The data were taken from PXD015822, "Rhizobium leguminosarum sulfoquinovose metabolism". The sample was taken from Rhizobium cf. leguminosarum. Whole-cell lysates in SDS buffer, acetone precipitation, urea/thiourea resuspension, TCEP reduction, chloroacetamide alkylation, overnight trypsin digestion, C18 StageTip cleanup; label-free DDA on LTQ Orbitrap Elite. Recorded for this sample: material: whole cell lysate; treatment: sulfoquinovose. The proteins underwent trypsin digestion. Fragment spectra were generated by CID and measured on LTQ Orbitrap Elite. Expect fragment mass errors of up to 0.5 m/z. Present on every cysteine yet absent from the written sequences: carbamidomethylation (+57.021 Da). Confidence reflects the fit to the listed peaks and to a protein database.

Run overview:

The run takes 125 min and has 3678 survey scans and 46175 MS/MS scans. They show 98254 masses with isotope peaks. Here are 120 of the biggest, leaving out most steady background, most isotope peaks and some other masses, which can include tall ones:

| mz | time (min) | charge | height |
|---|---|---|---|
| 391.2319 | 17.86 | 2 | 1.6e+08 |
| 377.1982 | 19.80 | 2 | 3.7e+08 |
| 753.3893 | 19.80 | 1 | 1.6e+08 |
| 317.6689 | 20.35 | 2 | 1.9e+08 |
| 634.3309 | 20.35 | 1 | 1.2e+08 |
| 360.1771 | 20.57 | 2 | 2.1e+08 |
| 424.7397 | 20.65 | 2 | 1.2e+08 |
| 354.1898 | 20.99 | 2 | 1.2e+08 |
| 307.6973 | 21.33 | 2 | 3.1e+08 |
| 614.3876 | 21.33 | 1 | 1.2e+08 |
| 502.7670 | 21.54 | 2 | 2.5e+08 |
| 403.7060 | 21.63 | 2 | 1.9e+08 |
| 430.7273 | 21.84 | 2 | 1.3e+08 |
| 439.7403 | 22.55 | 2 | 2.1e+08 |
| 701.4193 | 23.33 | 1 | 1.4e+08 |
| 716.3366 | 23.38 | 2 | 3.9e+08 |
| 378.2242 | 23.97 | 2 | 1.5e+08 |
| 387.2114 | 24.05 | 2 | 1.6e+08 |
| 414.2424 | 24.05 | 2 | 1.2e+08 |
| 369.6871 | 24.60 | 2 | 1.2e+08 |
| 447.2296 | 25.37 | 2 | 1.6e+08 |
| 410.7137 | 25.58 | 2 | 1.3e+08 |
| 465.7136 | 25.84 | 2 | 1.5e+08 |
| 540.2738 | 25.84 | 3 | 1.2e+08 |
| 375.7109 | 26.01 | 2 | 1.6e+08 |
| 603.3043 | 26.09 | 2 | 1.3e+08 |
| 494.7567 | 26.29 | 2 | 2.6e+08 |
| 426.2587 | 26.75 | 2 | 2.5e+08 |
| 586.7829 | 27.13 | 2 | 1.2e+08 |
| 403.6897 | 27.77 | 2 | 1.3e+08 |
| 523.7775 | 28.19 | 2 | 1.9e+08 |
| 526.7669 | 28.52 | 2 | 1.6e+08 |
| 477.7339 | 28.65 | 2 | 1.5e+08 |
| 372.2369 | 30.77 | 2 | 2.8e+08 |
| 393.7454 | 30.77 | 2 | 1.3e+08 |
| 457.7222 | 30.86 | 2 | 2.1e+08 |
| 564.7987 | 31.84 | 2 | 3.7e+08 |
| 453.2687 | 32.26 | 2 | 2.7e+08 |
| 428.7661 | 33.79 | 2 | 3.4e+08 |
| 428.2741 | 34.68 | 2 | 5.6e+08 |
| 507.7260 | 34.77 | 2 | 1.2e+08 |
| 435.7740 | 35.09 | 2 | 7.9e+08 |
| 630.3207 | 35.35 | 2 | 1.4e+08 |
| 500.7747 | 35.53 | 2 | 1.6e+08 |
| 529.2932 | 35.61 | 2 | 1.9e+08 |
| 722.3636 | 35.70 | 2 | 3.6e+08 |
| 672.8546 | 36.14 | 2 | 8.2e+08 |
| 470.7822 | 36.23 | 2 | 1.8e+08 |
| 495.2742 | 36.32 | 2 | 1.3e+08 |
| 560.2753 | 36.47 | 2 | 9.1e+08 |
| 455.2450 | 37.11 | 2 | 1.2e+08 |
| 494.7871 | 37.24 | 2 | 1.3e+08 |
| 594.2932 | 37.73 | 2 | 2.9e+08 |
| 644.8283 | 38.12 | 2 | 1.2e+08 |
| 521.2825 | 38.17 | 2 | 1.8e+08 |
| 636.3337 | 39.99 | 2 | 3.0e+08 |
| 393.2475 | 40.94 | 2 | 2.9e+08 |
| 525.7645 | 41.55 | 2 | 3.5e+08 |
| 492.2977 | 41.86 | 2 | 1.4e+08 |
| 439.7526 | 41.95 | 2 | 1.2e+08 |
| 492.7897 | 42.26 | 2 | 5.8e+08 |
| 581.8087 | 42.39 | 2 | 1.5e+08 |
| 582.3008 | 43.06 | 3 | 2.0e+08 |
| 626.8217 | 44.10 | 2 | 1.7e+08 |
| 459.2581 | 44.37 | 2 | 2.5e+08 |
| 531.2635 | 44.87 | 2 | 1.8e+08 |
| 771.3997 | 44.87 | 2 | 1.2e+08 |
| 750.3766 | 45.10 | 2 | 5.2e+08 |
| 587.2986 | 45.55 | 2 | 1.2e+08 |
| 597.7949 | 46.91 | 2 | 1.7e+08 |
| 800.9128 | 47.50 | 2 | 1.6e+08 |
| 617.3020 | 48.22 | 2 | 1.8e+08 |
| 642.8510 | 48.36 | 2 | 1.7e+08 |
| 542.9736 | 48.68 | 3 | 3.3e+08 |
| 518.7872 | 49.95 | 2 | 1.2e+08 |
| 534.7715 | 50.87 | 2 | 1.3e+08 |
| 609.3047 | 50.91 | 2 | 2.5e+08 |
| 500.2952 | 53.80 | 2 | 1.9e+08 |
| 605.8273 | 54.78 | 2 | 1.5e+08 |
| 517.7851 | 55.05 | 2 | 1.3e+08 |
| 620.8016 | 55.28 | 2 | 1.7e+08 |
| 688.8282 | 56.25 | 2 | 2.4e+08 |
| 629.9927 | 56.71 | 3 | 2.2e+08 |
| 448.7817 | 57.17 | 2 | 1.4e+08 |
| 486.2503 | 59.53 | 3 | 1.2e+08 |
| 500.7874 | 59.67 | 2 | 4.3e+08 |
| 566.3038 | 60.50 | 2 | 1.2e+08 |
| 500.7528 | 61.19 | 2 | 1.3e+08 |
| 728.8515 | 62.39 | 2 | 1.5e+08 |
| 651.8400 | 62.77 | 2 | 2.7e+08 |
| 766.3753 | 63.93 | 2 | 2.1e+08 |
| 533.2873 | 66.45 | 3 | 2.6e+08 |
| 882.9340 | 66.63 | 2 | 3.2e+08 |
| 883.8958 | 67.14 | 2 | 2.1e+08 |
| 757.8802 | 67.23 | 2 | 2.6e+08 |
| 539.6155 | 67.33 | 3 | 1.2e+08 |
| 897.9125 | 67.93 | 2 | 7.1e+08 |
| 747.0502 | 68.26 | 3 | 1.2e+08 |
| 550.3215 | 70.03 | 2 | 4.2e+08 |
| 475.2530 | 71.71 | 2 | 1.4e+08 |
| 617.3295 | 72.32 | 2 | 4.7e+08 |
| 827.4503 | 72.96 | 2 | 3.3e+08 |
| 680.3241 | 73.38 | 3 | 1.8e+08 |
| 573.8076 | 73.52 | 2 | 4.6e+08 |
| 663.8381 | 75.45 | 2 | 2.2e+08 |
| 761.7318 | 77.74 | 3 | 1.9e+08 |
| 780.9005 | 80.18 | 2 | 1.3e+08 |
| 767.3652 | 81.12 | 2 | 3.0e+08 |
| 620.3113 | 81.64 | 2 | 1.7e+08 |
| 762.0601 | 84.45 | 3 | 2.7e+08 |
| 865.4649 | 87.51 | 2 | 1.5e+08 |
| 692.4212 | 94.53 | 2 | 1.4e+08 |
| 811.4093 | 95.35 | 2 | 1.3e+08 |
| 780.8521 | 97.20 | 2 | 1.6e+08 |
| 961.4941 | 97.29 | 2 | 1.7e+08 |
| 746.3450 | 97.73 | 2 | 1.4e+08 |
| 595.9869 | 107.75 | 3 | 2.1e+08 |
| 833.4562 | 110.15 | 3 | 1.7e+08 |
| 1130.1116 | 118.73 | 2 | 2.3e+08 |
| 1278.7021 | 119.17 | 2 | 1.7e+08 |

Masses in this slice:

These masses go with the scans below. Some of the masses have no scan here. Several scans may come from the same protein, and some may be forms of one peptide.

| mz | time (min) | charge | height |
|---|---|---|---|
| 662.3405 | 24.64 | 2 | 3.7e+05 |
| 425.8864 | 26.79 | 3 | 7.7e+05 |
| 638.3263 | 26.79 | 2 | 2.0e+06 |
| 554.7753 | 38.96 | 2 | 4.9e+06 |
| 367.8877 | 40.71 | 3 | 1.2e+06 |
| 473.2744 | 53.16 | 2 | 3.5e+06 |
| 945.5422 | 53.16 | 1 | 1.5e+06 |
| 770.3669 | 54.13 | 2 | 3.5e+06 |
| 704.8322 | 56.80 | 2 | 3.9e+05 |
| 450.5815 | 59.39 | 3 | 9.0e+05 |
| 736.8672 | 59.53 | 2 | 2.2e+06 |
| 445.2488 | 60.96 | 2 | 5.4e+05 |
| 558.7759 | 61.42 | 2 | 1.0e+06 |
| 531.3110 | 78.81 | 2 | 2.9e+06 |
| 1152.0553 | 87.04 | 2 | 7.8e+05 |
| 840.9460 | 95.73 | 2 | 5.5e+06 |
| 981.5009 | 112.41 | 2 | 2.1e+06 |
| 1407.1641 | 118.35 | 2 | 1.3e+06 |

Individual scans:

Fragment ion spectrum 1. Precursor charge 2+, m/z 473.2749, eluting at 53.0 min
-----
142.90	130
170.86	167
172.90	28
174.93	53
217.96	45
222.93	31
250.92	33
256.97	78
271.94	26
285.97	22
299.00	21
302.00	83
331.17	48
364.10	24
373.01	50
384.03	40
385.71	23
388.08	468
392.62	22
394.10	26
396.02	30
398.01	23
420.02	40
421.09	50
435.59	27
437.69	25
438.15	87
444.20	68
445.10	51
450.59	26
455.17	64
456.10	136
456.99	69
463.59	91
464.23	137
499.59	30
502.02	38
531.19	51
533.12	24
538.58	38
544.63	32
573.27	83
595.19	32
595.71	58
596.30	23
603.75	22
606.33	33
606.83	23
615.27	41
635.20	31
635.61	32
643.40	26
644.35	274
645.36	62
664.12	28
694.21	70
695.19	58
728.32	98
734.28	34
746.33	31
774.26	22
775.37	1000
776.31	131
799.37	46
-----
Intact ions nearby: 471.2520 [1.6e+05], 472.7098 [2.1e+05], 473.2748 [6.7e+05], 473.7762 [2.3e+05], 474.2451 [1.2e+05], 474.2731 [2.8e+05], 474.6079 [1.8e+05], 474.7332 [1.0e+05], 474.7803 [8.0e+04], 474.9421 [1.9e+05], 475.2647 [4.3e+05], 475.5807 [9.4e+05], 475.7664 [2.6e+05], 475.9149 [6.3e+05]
Leading candidate: AVMAELLAK [99%]
From: Orotate phosphoribosyltransferase (pyrE, A0A2Z4YKC0, Rhizobium leguminosarum)
Fragment assignments: {"y3": 331.17, "y4": 444.20, "y5": 573.27, "y6": 644.35, "y7": 775.37, "y7++": 388.08, "y8++": 438.15, "b2": 170.86, "b3": 302.00, "b6": 615.27, "b7": 728.32, "b8": 799.37, "a2": 142.90, "precursor-H2O++": 464.23, "y6 isotope": 645.36, "y7 isotope": 776.31}

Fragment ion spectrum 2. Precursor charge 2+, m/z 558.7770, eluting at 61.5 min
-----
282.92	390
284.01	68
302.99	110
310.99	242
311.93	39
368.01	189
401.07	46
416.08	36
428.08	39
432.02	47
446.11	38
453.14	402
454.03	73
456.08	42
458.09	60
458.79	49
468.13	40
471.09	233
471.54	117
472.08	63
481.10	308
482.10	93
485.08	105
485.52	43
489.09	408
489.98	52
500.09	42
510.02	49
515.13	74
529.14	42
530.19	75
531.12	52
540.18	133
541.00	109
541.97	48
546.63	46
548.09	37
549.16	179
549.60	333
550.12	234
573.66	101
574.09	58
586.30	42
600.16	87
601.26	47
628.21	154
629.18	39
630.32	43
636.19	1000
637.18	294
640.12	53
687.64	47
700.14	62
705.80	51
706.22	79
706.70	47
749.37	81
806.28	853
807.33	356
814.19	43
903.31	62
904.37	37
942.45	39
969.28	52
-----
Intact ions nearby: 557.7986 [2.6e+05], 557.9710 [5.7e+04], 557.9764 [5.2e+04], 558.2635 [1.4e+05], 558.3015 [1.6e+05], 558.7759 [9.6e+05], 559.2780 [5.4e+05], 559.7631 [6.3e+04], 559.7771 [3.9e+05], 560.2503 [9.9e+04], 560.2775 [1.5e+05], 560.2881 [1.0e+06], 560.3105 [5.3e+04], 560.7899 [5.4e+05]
Leading candidate: FYGIFGEQR [99%]
From: Orotate phosphoribosyltransferase (pyrE, A0A2Z4YKC0, Rhizobium leguminosarum)
Fragment assignments: {"y2": 302.99, "y3": 432.02, "y4": 489.09, "y5": 636.19, "y6": 749.37, "y7": 806.28, "y8": 969.28, "y8++": 485.08, "b2": 310.99, "b3": 368.01, "b4": 481.10, "b5": 628.21, "b7": 814.19, "b8": 942.45, "y4-H2O": 471.09, "a2": 282.92, "a5": 600.16, "precursor-H2O++": 549.60, "b4 isotope": 482.10, "y4 isotope": 489.98, "b5 isotope": 629.18, "y5 isotope": 637.18, "y7 isotope": 807.33}

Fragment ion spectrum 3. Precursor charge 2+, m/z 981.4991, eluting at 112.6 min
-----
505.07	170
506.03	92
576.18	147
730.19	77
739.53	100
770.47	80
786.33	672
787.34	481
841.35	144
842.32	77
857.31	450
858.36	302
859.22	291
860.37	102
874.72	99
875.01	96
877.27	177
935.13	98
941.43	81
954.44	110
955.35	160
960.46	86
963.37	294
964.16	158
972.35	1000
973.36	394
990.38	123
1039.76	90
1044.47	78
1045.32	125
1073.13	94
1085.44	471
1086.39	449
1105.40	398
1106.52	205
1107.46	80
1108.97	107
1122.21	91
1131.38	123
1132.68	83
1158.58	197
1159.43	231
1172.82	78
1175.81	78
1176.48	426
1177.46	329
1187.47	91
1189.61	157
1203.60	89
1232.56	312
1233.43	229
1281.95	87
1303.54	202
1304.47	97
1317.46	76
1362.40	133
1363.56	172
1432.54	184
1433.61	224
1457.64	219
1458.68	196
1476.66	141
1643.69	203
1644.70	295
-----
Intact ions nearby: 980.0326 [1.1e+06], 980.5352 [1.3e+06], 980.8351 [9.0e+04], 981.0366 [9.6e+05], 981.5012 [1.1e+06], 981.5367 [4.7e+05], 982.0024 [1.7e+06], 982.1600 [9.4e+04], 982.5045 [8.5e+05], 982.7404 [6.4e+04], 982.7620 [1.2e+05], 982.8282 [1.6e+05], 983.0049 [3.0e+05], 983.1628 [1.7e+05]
Leading candidate: TLSEVEAFLDAPLAWSGR [99%]
From: Orotate phosphoribosyltransferase (pyrE, A0A2Z4YKC0, Rhizobium leguminosarum)
Fragment assignments: {"y4": 505.07, "y5": 576.18, "y7": 786.33, "y8": 857.31, "y10": 1085.44, "y11": 1232.56, "y12": 1303.54, "y13": 1432.54, "b7": 730.19, "b8": 877.27, "b9": 990.38, "b10": 1105.40, "b11": 1176.48, "b14": 1457.64, "b15": 1643.69, "y9-NH3": 955.35, "y8 isotope": 858.36, "b10 isotope": 1106.52, "b11 isotope": 1177.46, "y11 isotope": 1233.43, "y12 isotope": 1304.47, "b14 isotope": 1458.68}

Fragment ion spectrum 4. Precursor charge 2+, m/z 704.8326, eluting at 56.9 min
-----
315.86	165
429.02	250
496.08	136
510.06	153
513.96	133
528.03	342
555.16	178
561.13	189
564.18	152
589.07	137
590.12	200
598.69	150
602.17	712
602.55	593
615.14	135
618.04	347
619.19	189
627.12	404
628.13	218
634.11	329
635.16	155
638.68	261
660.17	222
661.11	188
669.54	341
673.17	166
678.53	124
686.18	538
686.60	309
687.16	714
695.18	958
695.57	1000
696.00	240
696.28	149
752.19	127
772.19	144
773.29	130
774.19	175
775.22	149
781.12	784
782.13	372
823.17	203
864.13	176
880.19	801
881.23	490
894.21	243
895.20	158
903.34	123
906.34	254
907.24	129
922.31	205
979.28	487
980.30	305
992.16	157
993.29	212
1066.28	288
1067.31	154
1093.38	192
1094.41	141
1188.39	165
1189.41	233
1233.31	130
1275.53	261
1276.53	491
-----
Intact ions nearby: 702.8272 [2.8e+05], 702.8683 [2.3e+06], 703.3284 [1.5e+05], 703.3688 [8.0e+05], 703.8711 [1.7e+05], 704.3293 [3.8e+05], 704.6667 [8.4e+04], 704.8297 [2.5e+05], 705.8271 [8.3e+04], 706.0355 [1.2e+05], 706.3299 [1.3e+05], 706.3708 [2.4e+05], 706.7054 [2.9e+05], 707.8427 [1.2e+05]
Leading candidate: unassigned

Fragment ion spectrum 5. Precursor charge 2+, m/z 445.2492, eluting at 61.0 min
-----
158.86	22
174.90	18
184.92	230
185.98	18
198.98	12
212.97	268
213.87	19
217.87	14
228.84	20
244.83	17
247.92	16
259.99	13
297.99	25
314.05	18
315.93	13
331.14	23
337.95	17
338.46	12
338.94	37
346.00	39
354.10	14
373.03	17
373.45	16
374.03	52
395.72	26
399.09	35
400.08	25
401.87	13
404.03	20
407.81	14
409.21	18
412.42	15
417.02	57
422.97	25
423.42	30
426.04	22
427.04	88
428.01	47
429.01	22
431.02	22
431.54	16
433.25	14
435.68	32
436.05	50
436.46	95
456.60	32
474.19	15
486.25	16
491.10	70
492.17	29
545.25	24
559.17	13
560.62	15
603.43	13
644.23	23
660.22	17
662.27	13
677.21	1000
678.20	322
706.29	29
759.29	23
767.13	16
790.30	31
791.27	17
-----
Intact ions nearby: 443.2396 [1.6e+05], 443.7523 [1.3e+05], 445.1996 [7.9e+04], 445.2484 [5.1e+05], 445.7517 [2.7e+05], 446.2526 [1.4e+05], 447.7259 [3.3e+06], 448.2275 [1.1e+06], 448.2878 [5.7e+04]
Leading candidate: VLWSWAK [70%]
From: Pilus assembly protein (EHI47_05135, A0A444I9S0, Rhizobium leguminosarum), if the peptide is right
Fragment assignments: {"y4": 491.10, "y5": 677.21, "y6": 790.30, "y6++": 395.72, "b2": 212.97, "b3": 399.09, "a2": 184.92, "a5": 644.23, "precursor-H2O++": 436.46, "y4 isotope": 492.17, "y5 isotope": 678.20, "y6 isotope": 791.27}

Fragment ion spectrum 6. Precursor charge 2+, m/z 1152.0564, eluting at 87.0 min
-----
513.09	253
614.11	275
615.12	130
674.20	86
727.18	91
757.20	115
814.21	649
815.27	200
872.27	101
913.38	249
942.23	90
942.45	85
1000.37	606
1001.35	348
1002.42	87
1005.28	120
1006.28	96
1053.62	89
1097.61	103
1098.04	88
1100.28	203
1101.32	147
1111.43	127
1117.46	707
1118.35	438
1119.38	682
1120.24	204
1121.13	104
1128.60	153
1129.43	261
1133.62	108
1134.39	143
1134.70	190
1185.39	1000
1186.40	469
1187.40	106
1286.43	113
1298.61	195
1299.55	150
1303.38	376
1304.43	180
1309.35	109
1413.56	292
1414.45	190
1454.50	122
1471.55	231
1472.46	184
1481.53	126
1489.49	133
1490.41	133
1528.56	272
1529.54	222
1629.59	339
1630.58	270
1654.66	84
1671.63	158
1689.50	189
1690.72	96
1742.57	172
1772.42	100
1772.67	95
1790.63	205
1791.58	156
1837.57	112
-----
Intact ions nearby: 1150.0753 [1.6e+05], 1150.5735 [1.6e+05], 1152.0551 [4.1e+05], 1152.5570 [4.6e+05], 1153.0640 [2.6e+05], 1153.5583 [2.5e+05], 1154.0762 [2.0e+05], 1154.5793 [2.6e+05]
Leading candidate: TAMEQLTDDLGQSVSLTGPDPK [99%]
From: Lipoprotein (ELH90_02770, A0A7M3DPV7, Rhizobium leguminosarum)
Fragment assignments: {"y5": 513.09, "y6": 614.11, "y7": 727.18, "y8": 814.21, "y9": 913.38, "y10": 1000.37, "y12": 1185.39, "y13": 1298.61, "y14": 1413.56, "y15": 1528.56, "y16": 1629.59, "y17": 1742.57, "b6": 674.20, "b9": 1005.28, "b12": 1303.38, "b14": 1489.49, "b16": 1689.50, "b17": 1790.63, "y11-NH3": 1111.43, "b7-H2O": 757.20, "b10-H2O": 1100.28, "b12-NH3": 1286.43, "b14-H2O": 1471.55, "b16-H2O": 1671.63, "b17-H2O": 1772.67, "b8-H2O or y17++": 872.27, "y6 isotope": 615.12, "y10 isotope": 1001.35, "b9 isotope": 1006.28, "y12 isotope": 1186.40, "y13 isotope": 1299.55, "b12 isotope": 1304.43, "y14 isotope": 1414.45, "b14 isotope": 1490.41, "y15 isotope": 1529.54, "y16 isotope": 1630.58, "b17 isotope": 1791.58}

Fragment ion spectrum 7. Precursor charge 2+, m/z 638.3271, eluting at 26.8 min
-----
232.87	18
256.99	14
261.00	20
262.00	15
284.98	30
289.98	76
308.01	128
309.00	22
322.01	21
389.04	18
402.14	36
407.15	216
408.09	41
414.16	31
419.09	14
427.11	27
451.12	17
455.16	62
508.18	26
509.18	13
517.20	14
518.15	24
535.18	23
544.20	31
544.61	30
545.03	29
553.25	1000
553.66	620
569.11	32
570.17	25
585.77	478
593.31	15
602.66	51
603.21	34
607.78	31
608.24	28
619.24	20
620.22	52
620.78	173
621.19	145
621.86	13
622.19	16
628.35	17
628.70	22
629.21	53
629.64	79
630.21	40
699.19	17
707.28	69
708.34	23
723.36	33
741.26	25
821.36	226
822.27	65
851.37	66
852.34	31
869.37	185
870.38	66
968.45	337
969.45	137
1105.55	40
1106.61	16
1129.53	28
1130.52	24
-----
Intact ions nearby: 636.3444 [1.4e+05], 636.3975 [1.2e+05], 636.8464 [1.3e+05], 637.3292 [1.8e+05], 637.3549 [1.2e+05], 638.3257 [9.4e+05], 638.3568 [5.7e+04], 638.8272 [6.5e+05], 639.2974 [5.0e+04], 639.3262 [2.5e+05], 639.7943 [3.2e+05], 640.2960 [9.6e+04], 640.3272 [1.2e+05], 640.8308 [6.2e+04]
Leading candidate: AVHFNATQPYK [99%]
From: a variant or close relative of Orotate phosphoribosyltransferase (pyrE, A0A2Z4YKC0, Rhizobium leguminosarum)
Fragment assignments: {"y3": 407.15, "y4": 535.18, "y6": 707.28, "y7": 821.36, "y8": 968.45, "y9": 1105.55, "y9++": 553.25, "b3": 308.01, "b4": 455.16, "b5": 569.11, "b7": 741.26, "b8": 869.37, "b10": 1129.53, "y4-NH3": 518.15, "b7-H2O": 723.36, "b8-H2O": 851.37, "a4": 427.11, "y3 isotope": 408.09, "y6 isotope": 708.34, "y7 isotope": 822.27, "b8 isotope": 870.38, "y8 isotope": 969.45, "y9 isotope": 1106.61, "b10 isotope": 1130.52}

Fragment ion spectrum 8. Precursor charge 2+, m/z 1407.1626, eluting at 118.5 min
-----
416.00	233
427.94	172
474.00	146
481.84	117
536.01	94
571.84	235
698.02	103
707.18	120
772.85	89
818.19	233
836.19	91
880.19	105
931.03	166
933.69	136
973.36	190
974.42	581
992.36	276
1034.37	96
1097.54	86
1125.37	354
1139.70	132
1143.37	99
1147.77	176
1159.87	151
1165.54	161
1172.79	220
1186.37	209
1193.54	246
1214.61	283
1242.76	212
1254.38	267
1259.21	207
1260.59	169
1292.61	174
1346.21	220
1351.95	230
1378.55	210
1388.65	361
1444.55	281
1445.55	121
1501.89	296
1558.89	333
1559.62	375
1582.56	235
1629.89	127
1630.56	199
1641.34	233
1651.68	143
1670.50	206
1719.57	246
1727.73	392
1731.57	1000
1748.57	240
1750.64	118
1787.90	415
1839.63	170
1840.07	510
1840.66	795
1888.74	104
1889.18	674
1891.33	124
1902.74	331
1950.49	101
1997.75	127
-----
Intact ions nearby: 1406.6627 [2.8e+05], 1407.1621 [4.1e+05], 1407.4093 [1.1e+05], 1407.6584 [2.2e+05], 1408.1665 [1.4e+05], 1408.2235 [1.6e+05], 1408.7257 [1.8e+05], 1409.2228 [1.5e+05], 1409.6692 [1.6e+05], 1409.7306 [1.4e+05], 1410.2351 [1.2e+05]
Leading candidate: DAGFEQFDCIAGGETAGIPFAALLADR as its M+1 isotope [85%]
From: Orotate phosphoribosyltransferase (pyrE, A0A2Z4YKC0, Rhizobium leguminosarum)
Fragment assignments: {"y4": 474.00, "y9": 973.36, "y11": 1143.37, "y12": 1214.61, "y14": 1444.55, "y15": 1501.89, "y16": 1558.89, "y17": 1629.89, "y19": 1902.74, "b11": 1254.38, "b18": 1839.63, "b10-H2O": 1165.54, "b16-H2O": 1651.68, "y14 isotope": 1445.55}

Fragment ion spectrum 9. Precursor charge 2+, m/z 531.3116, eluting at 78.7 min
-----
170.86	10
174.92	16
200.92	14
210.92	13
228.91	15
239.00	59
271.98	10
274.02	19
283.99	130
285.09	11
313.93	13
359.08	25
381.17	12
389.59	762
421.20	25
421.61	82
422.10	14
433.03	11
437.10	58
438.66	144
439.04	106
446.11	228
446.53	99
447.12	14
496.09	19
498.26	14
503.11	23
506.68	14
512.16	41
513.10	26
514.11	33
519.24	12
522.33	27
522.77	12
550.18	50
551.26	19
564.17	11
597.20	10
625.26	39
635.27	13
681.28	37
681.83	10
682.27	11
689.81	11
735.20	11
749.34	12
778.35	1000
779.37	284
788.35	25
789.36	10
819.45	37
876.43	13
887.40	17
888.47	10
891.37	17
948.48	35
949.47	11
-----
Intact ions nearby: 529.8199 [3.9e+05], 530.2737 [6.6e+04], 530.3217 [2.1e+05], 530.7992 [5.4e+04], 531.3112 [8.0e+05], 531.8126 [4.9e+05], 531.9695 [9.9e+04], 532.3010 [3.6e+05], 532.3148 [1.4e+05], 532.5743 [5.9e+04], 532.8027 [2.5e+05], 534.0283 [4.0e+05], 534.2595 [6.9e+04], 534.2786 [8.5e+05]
Leading candidate: LGLPMIYVR [99%]
From: Orotate phosphoribosyltransferase (pyrE, A0A2Z4YKC0, Rhizobium leguminosarum)
Fragment assignments: {"y3": 437.10, "y4": 550.18, "y5": 681.28, "y6": 778.35, "y6++": 389.59, "y7++": 446.11, "y8": 948.48, "b3": 283.99, "b5": 512.16, "b6": 625.26, "b7": 788.35, "precursor-H2O++": 522.33, "y4 isotope": 551.26, "y6 isotope": 779.37, "b7 isotope": 789.36, "y8 isotope": 949.47}

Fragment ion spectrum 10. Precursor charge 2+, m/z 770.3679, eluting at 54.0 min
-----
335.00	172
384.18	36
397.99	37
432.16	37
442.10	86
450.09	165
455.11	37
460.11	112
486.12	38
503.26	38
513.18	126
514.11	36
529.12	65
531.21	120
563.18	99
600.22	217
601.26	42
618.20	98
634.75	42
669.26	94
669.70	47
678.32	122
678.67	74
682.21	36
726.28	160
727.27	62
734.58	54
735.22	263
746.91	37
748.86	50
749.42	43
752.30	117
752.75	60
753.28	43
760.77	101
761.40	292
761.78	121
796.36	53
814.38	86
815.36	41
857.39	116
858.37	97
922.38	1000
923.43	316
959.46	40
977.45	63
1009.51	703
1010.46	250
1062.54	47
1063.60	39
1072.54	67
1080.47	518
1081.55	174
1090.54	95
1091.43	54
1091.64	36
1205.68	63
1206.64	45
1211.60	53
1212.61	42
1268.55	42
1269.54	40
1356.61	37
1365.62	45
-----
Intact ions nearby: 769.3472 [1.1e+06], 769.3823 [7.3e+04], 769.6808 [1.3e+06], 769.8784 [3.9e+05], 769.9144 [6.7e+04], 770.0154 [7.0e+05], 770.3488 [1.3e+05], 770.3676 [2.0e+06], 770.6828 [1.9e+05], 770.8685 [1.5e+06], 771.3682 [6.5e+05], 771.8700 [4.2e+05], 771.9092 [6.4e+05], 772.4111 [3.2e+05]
Leading candidate: LASGMASPVYIDCR [99%]
From: a variant or close relative of Orotate phosphoribosyltransferase (pyrE, A0A2Z4YKC0, Rhizobium leguminosarum)
Fragment assignments: {"y2": 335.00, "y3": 450.09, "y4": 563.18, "y5": 726.28, "y7": 922.38, "y8": 1009.51, "y9": 1080.47, "y10": 1211.60, "y11": 1268.55, "y11++": 634.75, "y12++": 678.32, "b5": 460.11, "b6": 531.21, "b7": 618.20, "b9": 814.38, "b10": 977.45, "b11": 1090.54, "b12": 1205.68, "b13": 1365.62, "y12-H2O++": 669.26, "b5-H2O": 442.10, "b6-H2O": 513.18, "b7-H2O": 600.22, "b9-H2O": 796.36, "b10-H2O": 959.46, "b11-H2O": 1072.54, "a6": 503.26, "precursor-H2O++": 761.40, "b6-H2O isotope": 514.11, "b7-H2O isotope": 601.26, "y5 isotope": 727.27, "b9 isotope": 815.36, "y7 isotope": 923.43, "y8 isotope": 1010.46, "y9 isotope": 1081.55, "b11 isotope": 1091.43, "b12 isotope": 1206.64, "y10 isotope": 1212.61, "y11 isotope": 1269.54}

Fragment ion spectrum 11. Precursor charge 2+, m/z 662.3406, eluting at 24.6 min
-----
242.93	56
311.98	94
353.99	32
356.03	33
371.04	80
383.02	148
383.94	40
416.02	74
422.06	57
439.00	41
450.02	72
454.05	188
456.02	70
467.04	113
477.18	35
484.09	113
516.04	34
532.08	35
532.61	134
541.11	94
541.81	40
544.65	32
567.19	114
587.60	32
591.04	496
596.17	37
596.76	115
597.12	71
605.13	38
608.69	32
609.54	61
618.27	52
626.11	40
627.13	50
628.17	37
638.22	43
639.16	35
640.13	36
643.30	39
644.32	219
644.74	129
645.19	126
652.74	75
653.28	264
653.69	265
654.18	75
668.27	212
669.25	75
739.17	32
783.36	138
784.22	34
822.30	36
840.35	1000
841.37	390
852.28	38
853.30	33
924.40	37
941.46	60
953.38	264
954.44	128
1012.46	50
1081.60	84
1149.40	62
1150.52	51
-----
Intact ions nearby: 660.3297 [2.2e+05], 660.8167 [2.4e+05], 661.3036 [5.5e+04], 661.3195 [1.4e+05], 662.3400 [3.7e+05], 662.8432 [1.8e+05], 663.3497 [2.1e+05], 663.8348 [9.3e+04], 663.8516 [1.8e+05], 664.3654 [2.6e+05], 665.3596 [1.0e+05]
Leading candidate: GGQQIGDTLAAHR [99%]
From: Myo-inositol catabolism protein (A4A59_22620, A0A154IHX3, Rhizobium leguminosarum)
Fragment assignments: {"y2": 311.98, "y3": 383.02, "y4": 454.05, "y5": 567.19, "y6": 668.27, "y7": 783.36, "y8": 840.35, "y9": 953.38, "y9++": 477.18, "y10": 1081.60, "b3": 242.93, "b4": 371.04, "b5": 484.09, "b6": 541.11, "b10": 941.46, "b11": 1012.46, "b12": 1149.40, "y8-H2O": 822.30, "b4-NH3": 353.99, "b5-NH3": 467.04, "b7-H2O": 638.22, "b8-H2O": 739.17, "b9-H2O": 852.28, "b10-NH3": 924.40, "precursor-H2O++": 653.28, "y3 isotope": 383.94, "y6 isotope": 669.25, "y7 isotope": 784.22, "y8 isotope": 841.37, "y9 isotope": 954.44, "b12 isotope": 1150.52}

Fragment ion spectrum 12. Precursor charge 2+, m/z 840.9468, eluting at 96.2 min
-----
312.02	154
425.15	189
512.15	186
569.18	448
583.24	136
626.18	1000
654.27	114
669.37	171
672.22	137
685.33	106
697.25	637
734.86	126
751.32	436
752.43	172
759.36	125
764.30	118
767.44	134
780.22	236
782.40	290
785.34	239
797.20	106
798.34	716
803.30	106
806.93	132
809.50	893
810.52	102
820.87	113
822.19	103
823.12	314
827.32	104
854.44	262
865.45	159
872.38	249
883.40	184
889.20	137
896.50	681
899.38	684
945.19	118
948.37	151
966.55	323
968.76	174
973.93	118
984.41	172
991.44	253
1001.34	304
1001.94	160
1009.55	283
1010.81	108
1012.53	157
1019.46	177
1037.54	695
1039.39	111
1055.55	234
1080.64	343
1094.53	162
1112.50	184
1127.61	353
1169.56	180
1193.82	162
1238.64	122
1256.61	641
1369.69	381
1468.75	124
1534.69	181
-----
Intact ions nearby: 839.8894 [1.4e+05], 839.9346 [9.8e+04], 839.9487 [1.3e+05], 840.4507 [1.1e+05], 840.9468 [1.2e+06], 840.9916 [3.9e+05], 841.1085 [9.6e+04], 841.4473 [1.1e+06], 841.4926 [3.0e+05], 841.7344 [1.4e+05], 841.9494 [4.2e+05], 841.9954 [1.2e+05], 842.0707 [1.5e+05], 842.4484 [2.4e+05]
Leading candidate: VLVIEDLTTAGGSMFK [99%]
From: Orotate phosphoribosyltransferase (pyrE, A0A2Z4YKC0, Rhizobium leguminosarum)
Fragment assignments: {"y3": 425.15, "y4": 512.15, "y5": 569.18, "y6": 626.18, "y7": 697.25, "y8": 798.34, "y9": 899.38, "y10": 1012.53, "y11": 1127.61, "y13": 1369.69, "y13++": 685.33, "y14": 1468.75, "y14++": 734.86, "b3": 312.02, "b6": 669.37, "b7": 782.40, "b8": 883.40, "b9": 984.41, "b10": 1055.55, "b11": 1112.50, "b12": 1169.56, "b15": 1534.69, "b7-H2O": 764.30, "b8-H2O": 865.45, "b9-H2O": 966.55, "b10-H2O": 1037.54, "b11-H2O": 1094.53, "b13-H2O": 1238.64, "y12 or b13": 1256.61}

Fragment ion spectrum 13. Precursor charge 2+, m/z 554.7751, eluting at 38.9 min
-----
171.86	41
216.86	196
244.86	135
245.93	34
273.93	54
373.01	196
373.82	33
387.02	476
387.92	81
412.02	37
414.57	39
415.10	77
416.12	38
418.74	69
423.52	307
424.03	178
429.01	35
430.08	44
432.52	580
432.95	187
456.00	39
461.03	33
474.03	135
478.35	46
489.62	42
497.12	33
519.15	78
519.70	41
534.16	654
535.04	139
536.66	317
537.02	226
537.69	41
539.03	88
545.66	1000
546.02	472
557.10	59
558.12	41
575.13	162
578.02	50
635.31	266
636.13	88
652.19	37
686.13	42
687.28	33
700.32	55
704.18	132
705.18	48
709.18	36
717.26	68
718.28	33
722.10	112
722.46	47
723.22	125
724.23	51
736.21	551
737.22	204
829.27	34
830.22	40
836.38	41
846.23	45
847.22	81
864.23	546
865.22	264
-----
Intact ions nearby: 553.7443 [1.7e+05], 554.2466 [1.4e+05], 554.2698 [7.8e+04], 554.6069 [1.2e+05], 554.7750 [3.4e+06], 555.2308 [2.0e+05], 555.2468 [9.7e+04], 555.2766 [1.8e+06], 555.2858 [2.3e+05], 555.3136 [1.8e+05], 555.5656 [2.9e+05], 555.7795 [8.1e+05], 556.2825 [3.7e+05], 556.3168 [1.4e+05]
Leading candidate: MIQTTFPDR [99%]
From: Orotate phosphoribosyltransferase (pyrE, A0A2Z4YKC0, Rhizobium leguminosarum)
Fragment assignments: {"y3": 387.02, "y4": 534.16, "y5": 635.31, "y6": 736.21, "y7": 864.23, "y7++": 432.52, "b2": 244.86, "b3": 373.01, "b4": 474.03, "b5": 575.13, "b6": 722.10, "y7-H2O": 846.23, "y7-NH3": 847.22, "b4-H2O": 456.00, "b5-H2O": 557.10, "b6-H2O": 704.18, "a2": 216.86, "precursor-H2O++": 545.66, "b3 isotope": 373.82, "y3 isotope": 387.92, "y4 isotope": 535.04, "y5 isotope": 636.13, "y6 isotope": 737.22, "y7 isotope": 865.22}

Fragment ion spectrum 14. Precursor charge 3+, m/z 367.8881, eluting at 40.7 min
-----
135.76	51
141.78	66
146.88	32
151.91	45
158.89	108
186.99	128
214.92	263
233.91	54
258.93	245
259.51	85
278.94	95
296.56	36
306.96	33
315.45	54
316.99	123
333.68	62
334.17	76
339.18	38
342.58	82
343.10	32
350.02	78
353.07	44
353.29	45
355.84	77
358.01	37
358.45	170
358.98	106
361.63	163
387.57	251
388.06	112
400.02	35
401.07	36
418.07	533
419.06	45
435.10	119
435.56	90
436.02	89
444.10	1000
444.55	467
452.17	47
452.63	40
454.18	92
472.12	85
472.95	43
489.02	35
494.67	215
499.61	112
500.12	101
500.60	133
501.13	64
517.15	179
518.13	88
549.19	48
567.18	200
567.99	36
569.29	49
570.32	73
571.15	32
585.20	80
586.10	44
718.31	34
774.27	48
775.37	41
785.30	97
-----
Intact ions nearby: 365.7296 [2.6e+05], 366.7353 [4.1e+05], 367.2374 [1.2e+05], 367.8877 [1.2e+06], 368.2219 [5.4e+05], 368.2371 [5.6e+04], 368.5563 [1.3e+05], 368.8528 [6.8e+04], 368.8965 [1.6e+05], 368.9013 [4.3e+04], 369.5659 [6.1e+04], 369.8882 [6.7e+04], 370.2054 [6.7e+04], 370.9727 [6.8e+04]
Leading candidate: unidentified

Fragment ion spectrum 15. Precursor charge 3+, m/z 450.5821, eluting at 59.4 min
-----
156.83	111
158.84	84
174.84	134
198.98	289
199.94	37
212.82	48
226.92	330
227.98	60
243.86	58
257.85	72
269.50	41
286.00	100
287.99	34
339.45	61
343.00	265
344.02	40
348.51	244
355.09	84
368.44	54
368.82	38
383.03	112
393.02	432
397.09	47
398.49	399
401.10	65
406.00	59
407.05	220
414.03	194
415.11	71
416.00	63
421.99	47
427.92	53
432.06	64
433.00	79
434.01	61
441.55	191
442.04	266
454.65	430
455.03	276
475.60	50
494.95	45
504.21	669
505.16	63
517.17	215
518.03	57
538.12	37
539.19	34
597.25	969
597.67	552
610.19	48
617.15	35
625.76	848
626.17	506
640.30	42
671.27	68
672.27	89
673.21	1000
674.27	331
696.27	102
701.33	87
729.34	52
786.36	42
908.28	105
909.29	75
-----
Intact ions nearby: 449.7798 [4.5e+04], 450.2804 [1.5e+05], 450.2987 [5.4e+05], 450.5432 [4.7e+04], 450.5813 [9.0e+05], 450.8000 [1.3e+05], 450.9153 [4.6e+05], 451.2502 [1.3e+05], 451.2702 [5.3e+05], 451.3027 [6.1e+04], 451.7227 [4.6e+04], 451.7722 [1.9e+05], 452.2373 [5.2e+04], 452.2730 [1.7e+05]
Leading candidate: VGWVPDTGHILR [99%]
From: Myo-inositol catabolism protein (A4A59_22620, A0A154IHX3, Rhizobium leguminosarum)
Fragment assignments: {"y1": 174.84, "y2": 287.99, "y3": 401.10, "y4": 538.12, "y4++": 269.50, "y6": 696.27, "y6++": 348.51, "y7++": 406.00, "y8": 908.28, "y8++": 454.65, "y9++": 504.21, "y10++": 597.25, "y10+++": 398.49, "y11++": 625.76, "b2": 156.83, "b3": 343.00, "b4": 442.04, "b8++": 407.05, "y3-H2O": 383.03, "a4": 414.03, "immonium W": 158.84, "y8 isotope": 909.29}

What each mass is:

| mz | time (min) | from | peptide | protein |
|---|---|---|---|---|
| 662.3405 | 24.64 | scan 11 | GGQQIGDTLAAHR | Myo-inositol catabolism protein (A0A154IHX3) |
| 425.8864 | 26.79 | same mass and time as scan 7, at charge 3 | AVHFNATQPYK | a variant or close relative of pyrE |
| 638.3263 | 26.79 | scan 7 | AVHFNATQPYK | a variant or close relative of pyrE |
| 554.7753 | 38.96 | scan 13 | MIQTTFPDR | pyrE |
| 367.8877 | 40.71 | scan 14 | unlabelled | - |
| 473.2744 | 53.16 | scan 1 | AVMAELLAK | pyrE |
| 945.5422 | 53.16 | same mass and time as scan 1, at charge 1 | AVMAELLAK | pyrE |
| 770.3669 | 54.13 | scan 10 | LASGMASPVYIDCR | a variant or close relative of pyrE |
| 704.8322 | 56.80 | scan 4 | unlabelled | - |
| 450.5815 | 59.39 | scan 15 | VGWVPDTGHILR | Myo-inositol catabolism protein (A0A154IHX3) |
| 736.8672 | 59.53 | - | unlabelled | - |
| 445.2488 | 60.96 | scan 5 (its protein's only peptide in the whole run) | VLWSWAK (uncertain) | Pilus assembly protein (A0A444I9S0), if the peptide is right (rests on one peptide) |
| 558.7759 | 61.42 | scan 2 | FYGIFGEQR | pyrE |
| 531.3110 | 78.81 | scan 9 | LGLPMIYVR | pyrE |
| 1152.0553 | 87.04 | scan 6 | TAMEQLTDDLGQSVSLTGPDPK | Lipoprotein (A0A7M3DPV7) |
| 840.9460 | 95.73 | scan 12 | VLVIEDLTTAGGSMFK | pyrE |
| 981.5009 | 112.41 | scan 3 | TLSEVEAFLDAPLAWSGR | pyrE |
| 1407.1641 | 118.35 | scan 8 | DAGFEQFDCIAGGETAGIPFAALLADR as its M+1 isotope | pyrE |

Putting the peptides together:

- Scans 1, 2, 3, 7, 8, 9, 10, 12 and 13: 9 peptides of Orotate phosphoribosyltransferase (pyrE, A0A2Z4YKC0, Rhizobium leguminosarum) or of its close relatives.
- Scans 11 and 15: 2 peptides of Myo-inositol catabolism protein (A4A59_22620, A0A154IHX3, Rhizobium leguminosarum). These scans cover residues 175-199 of its 272 residues.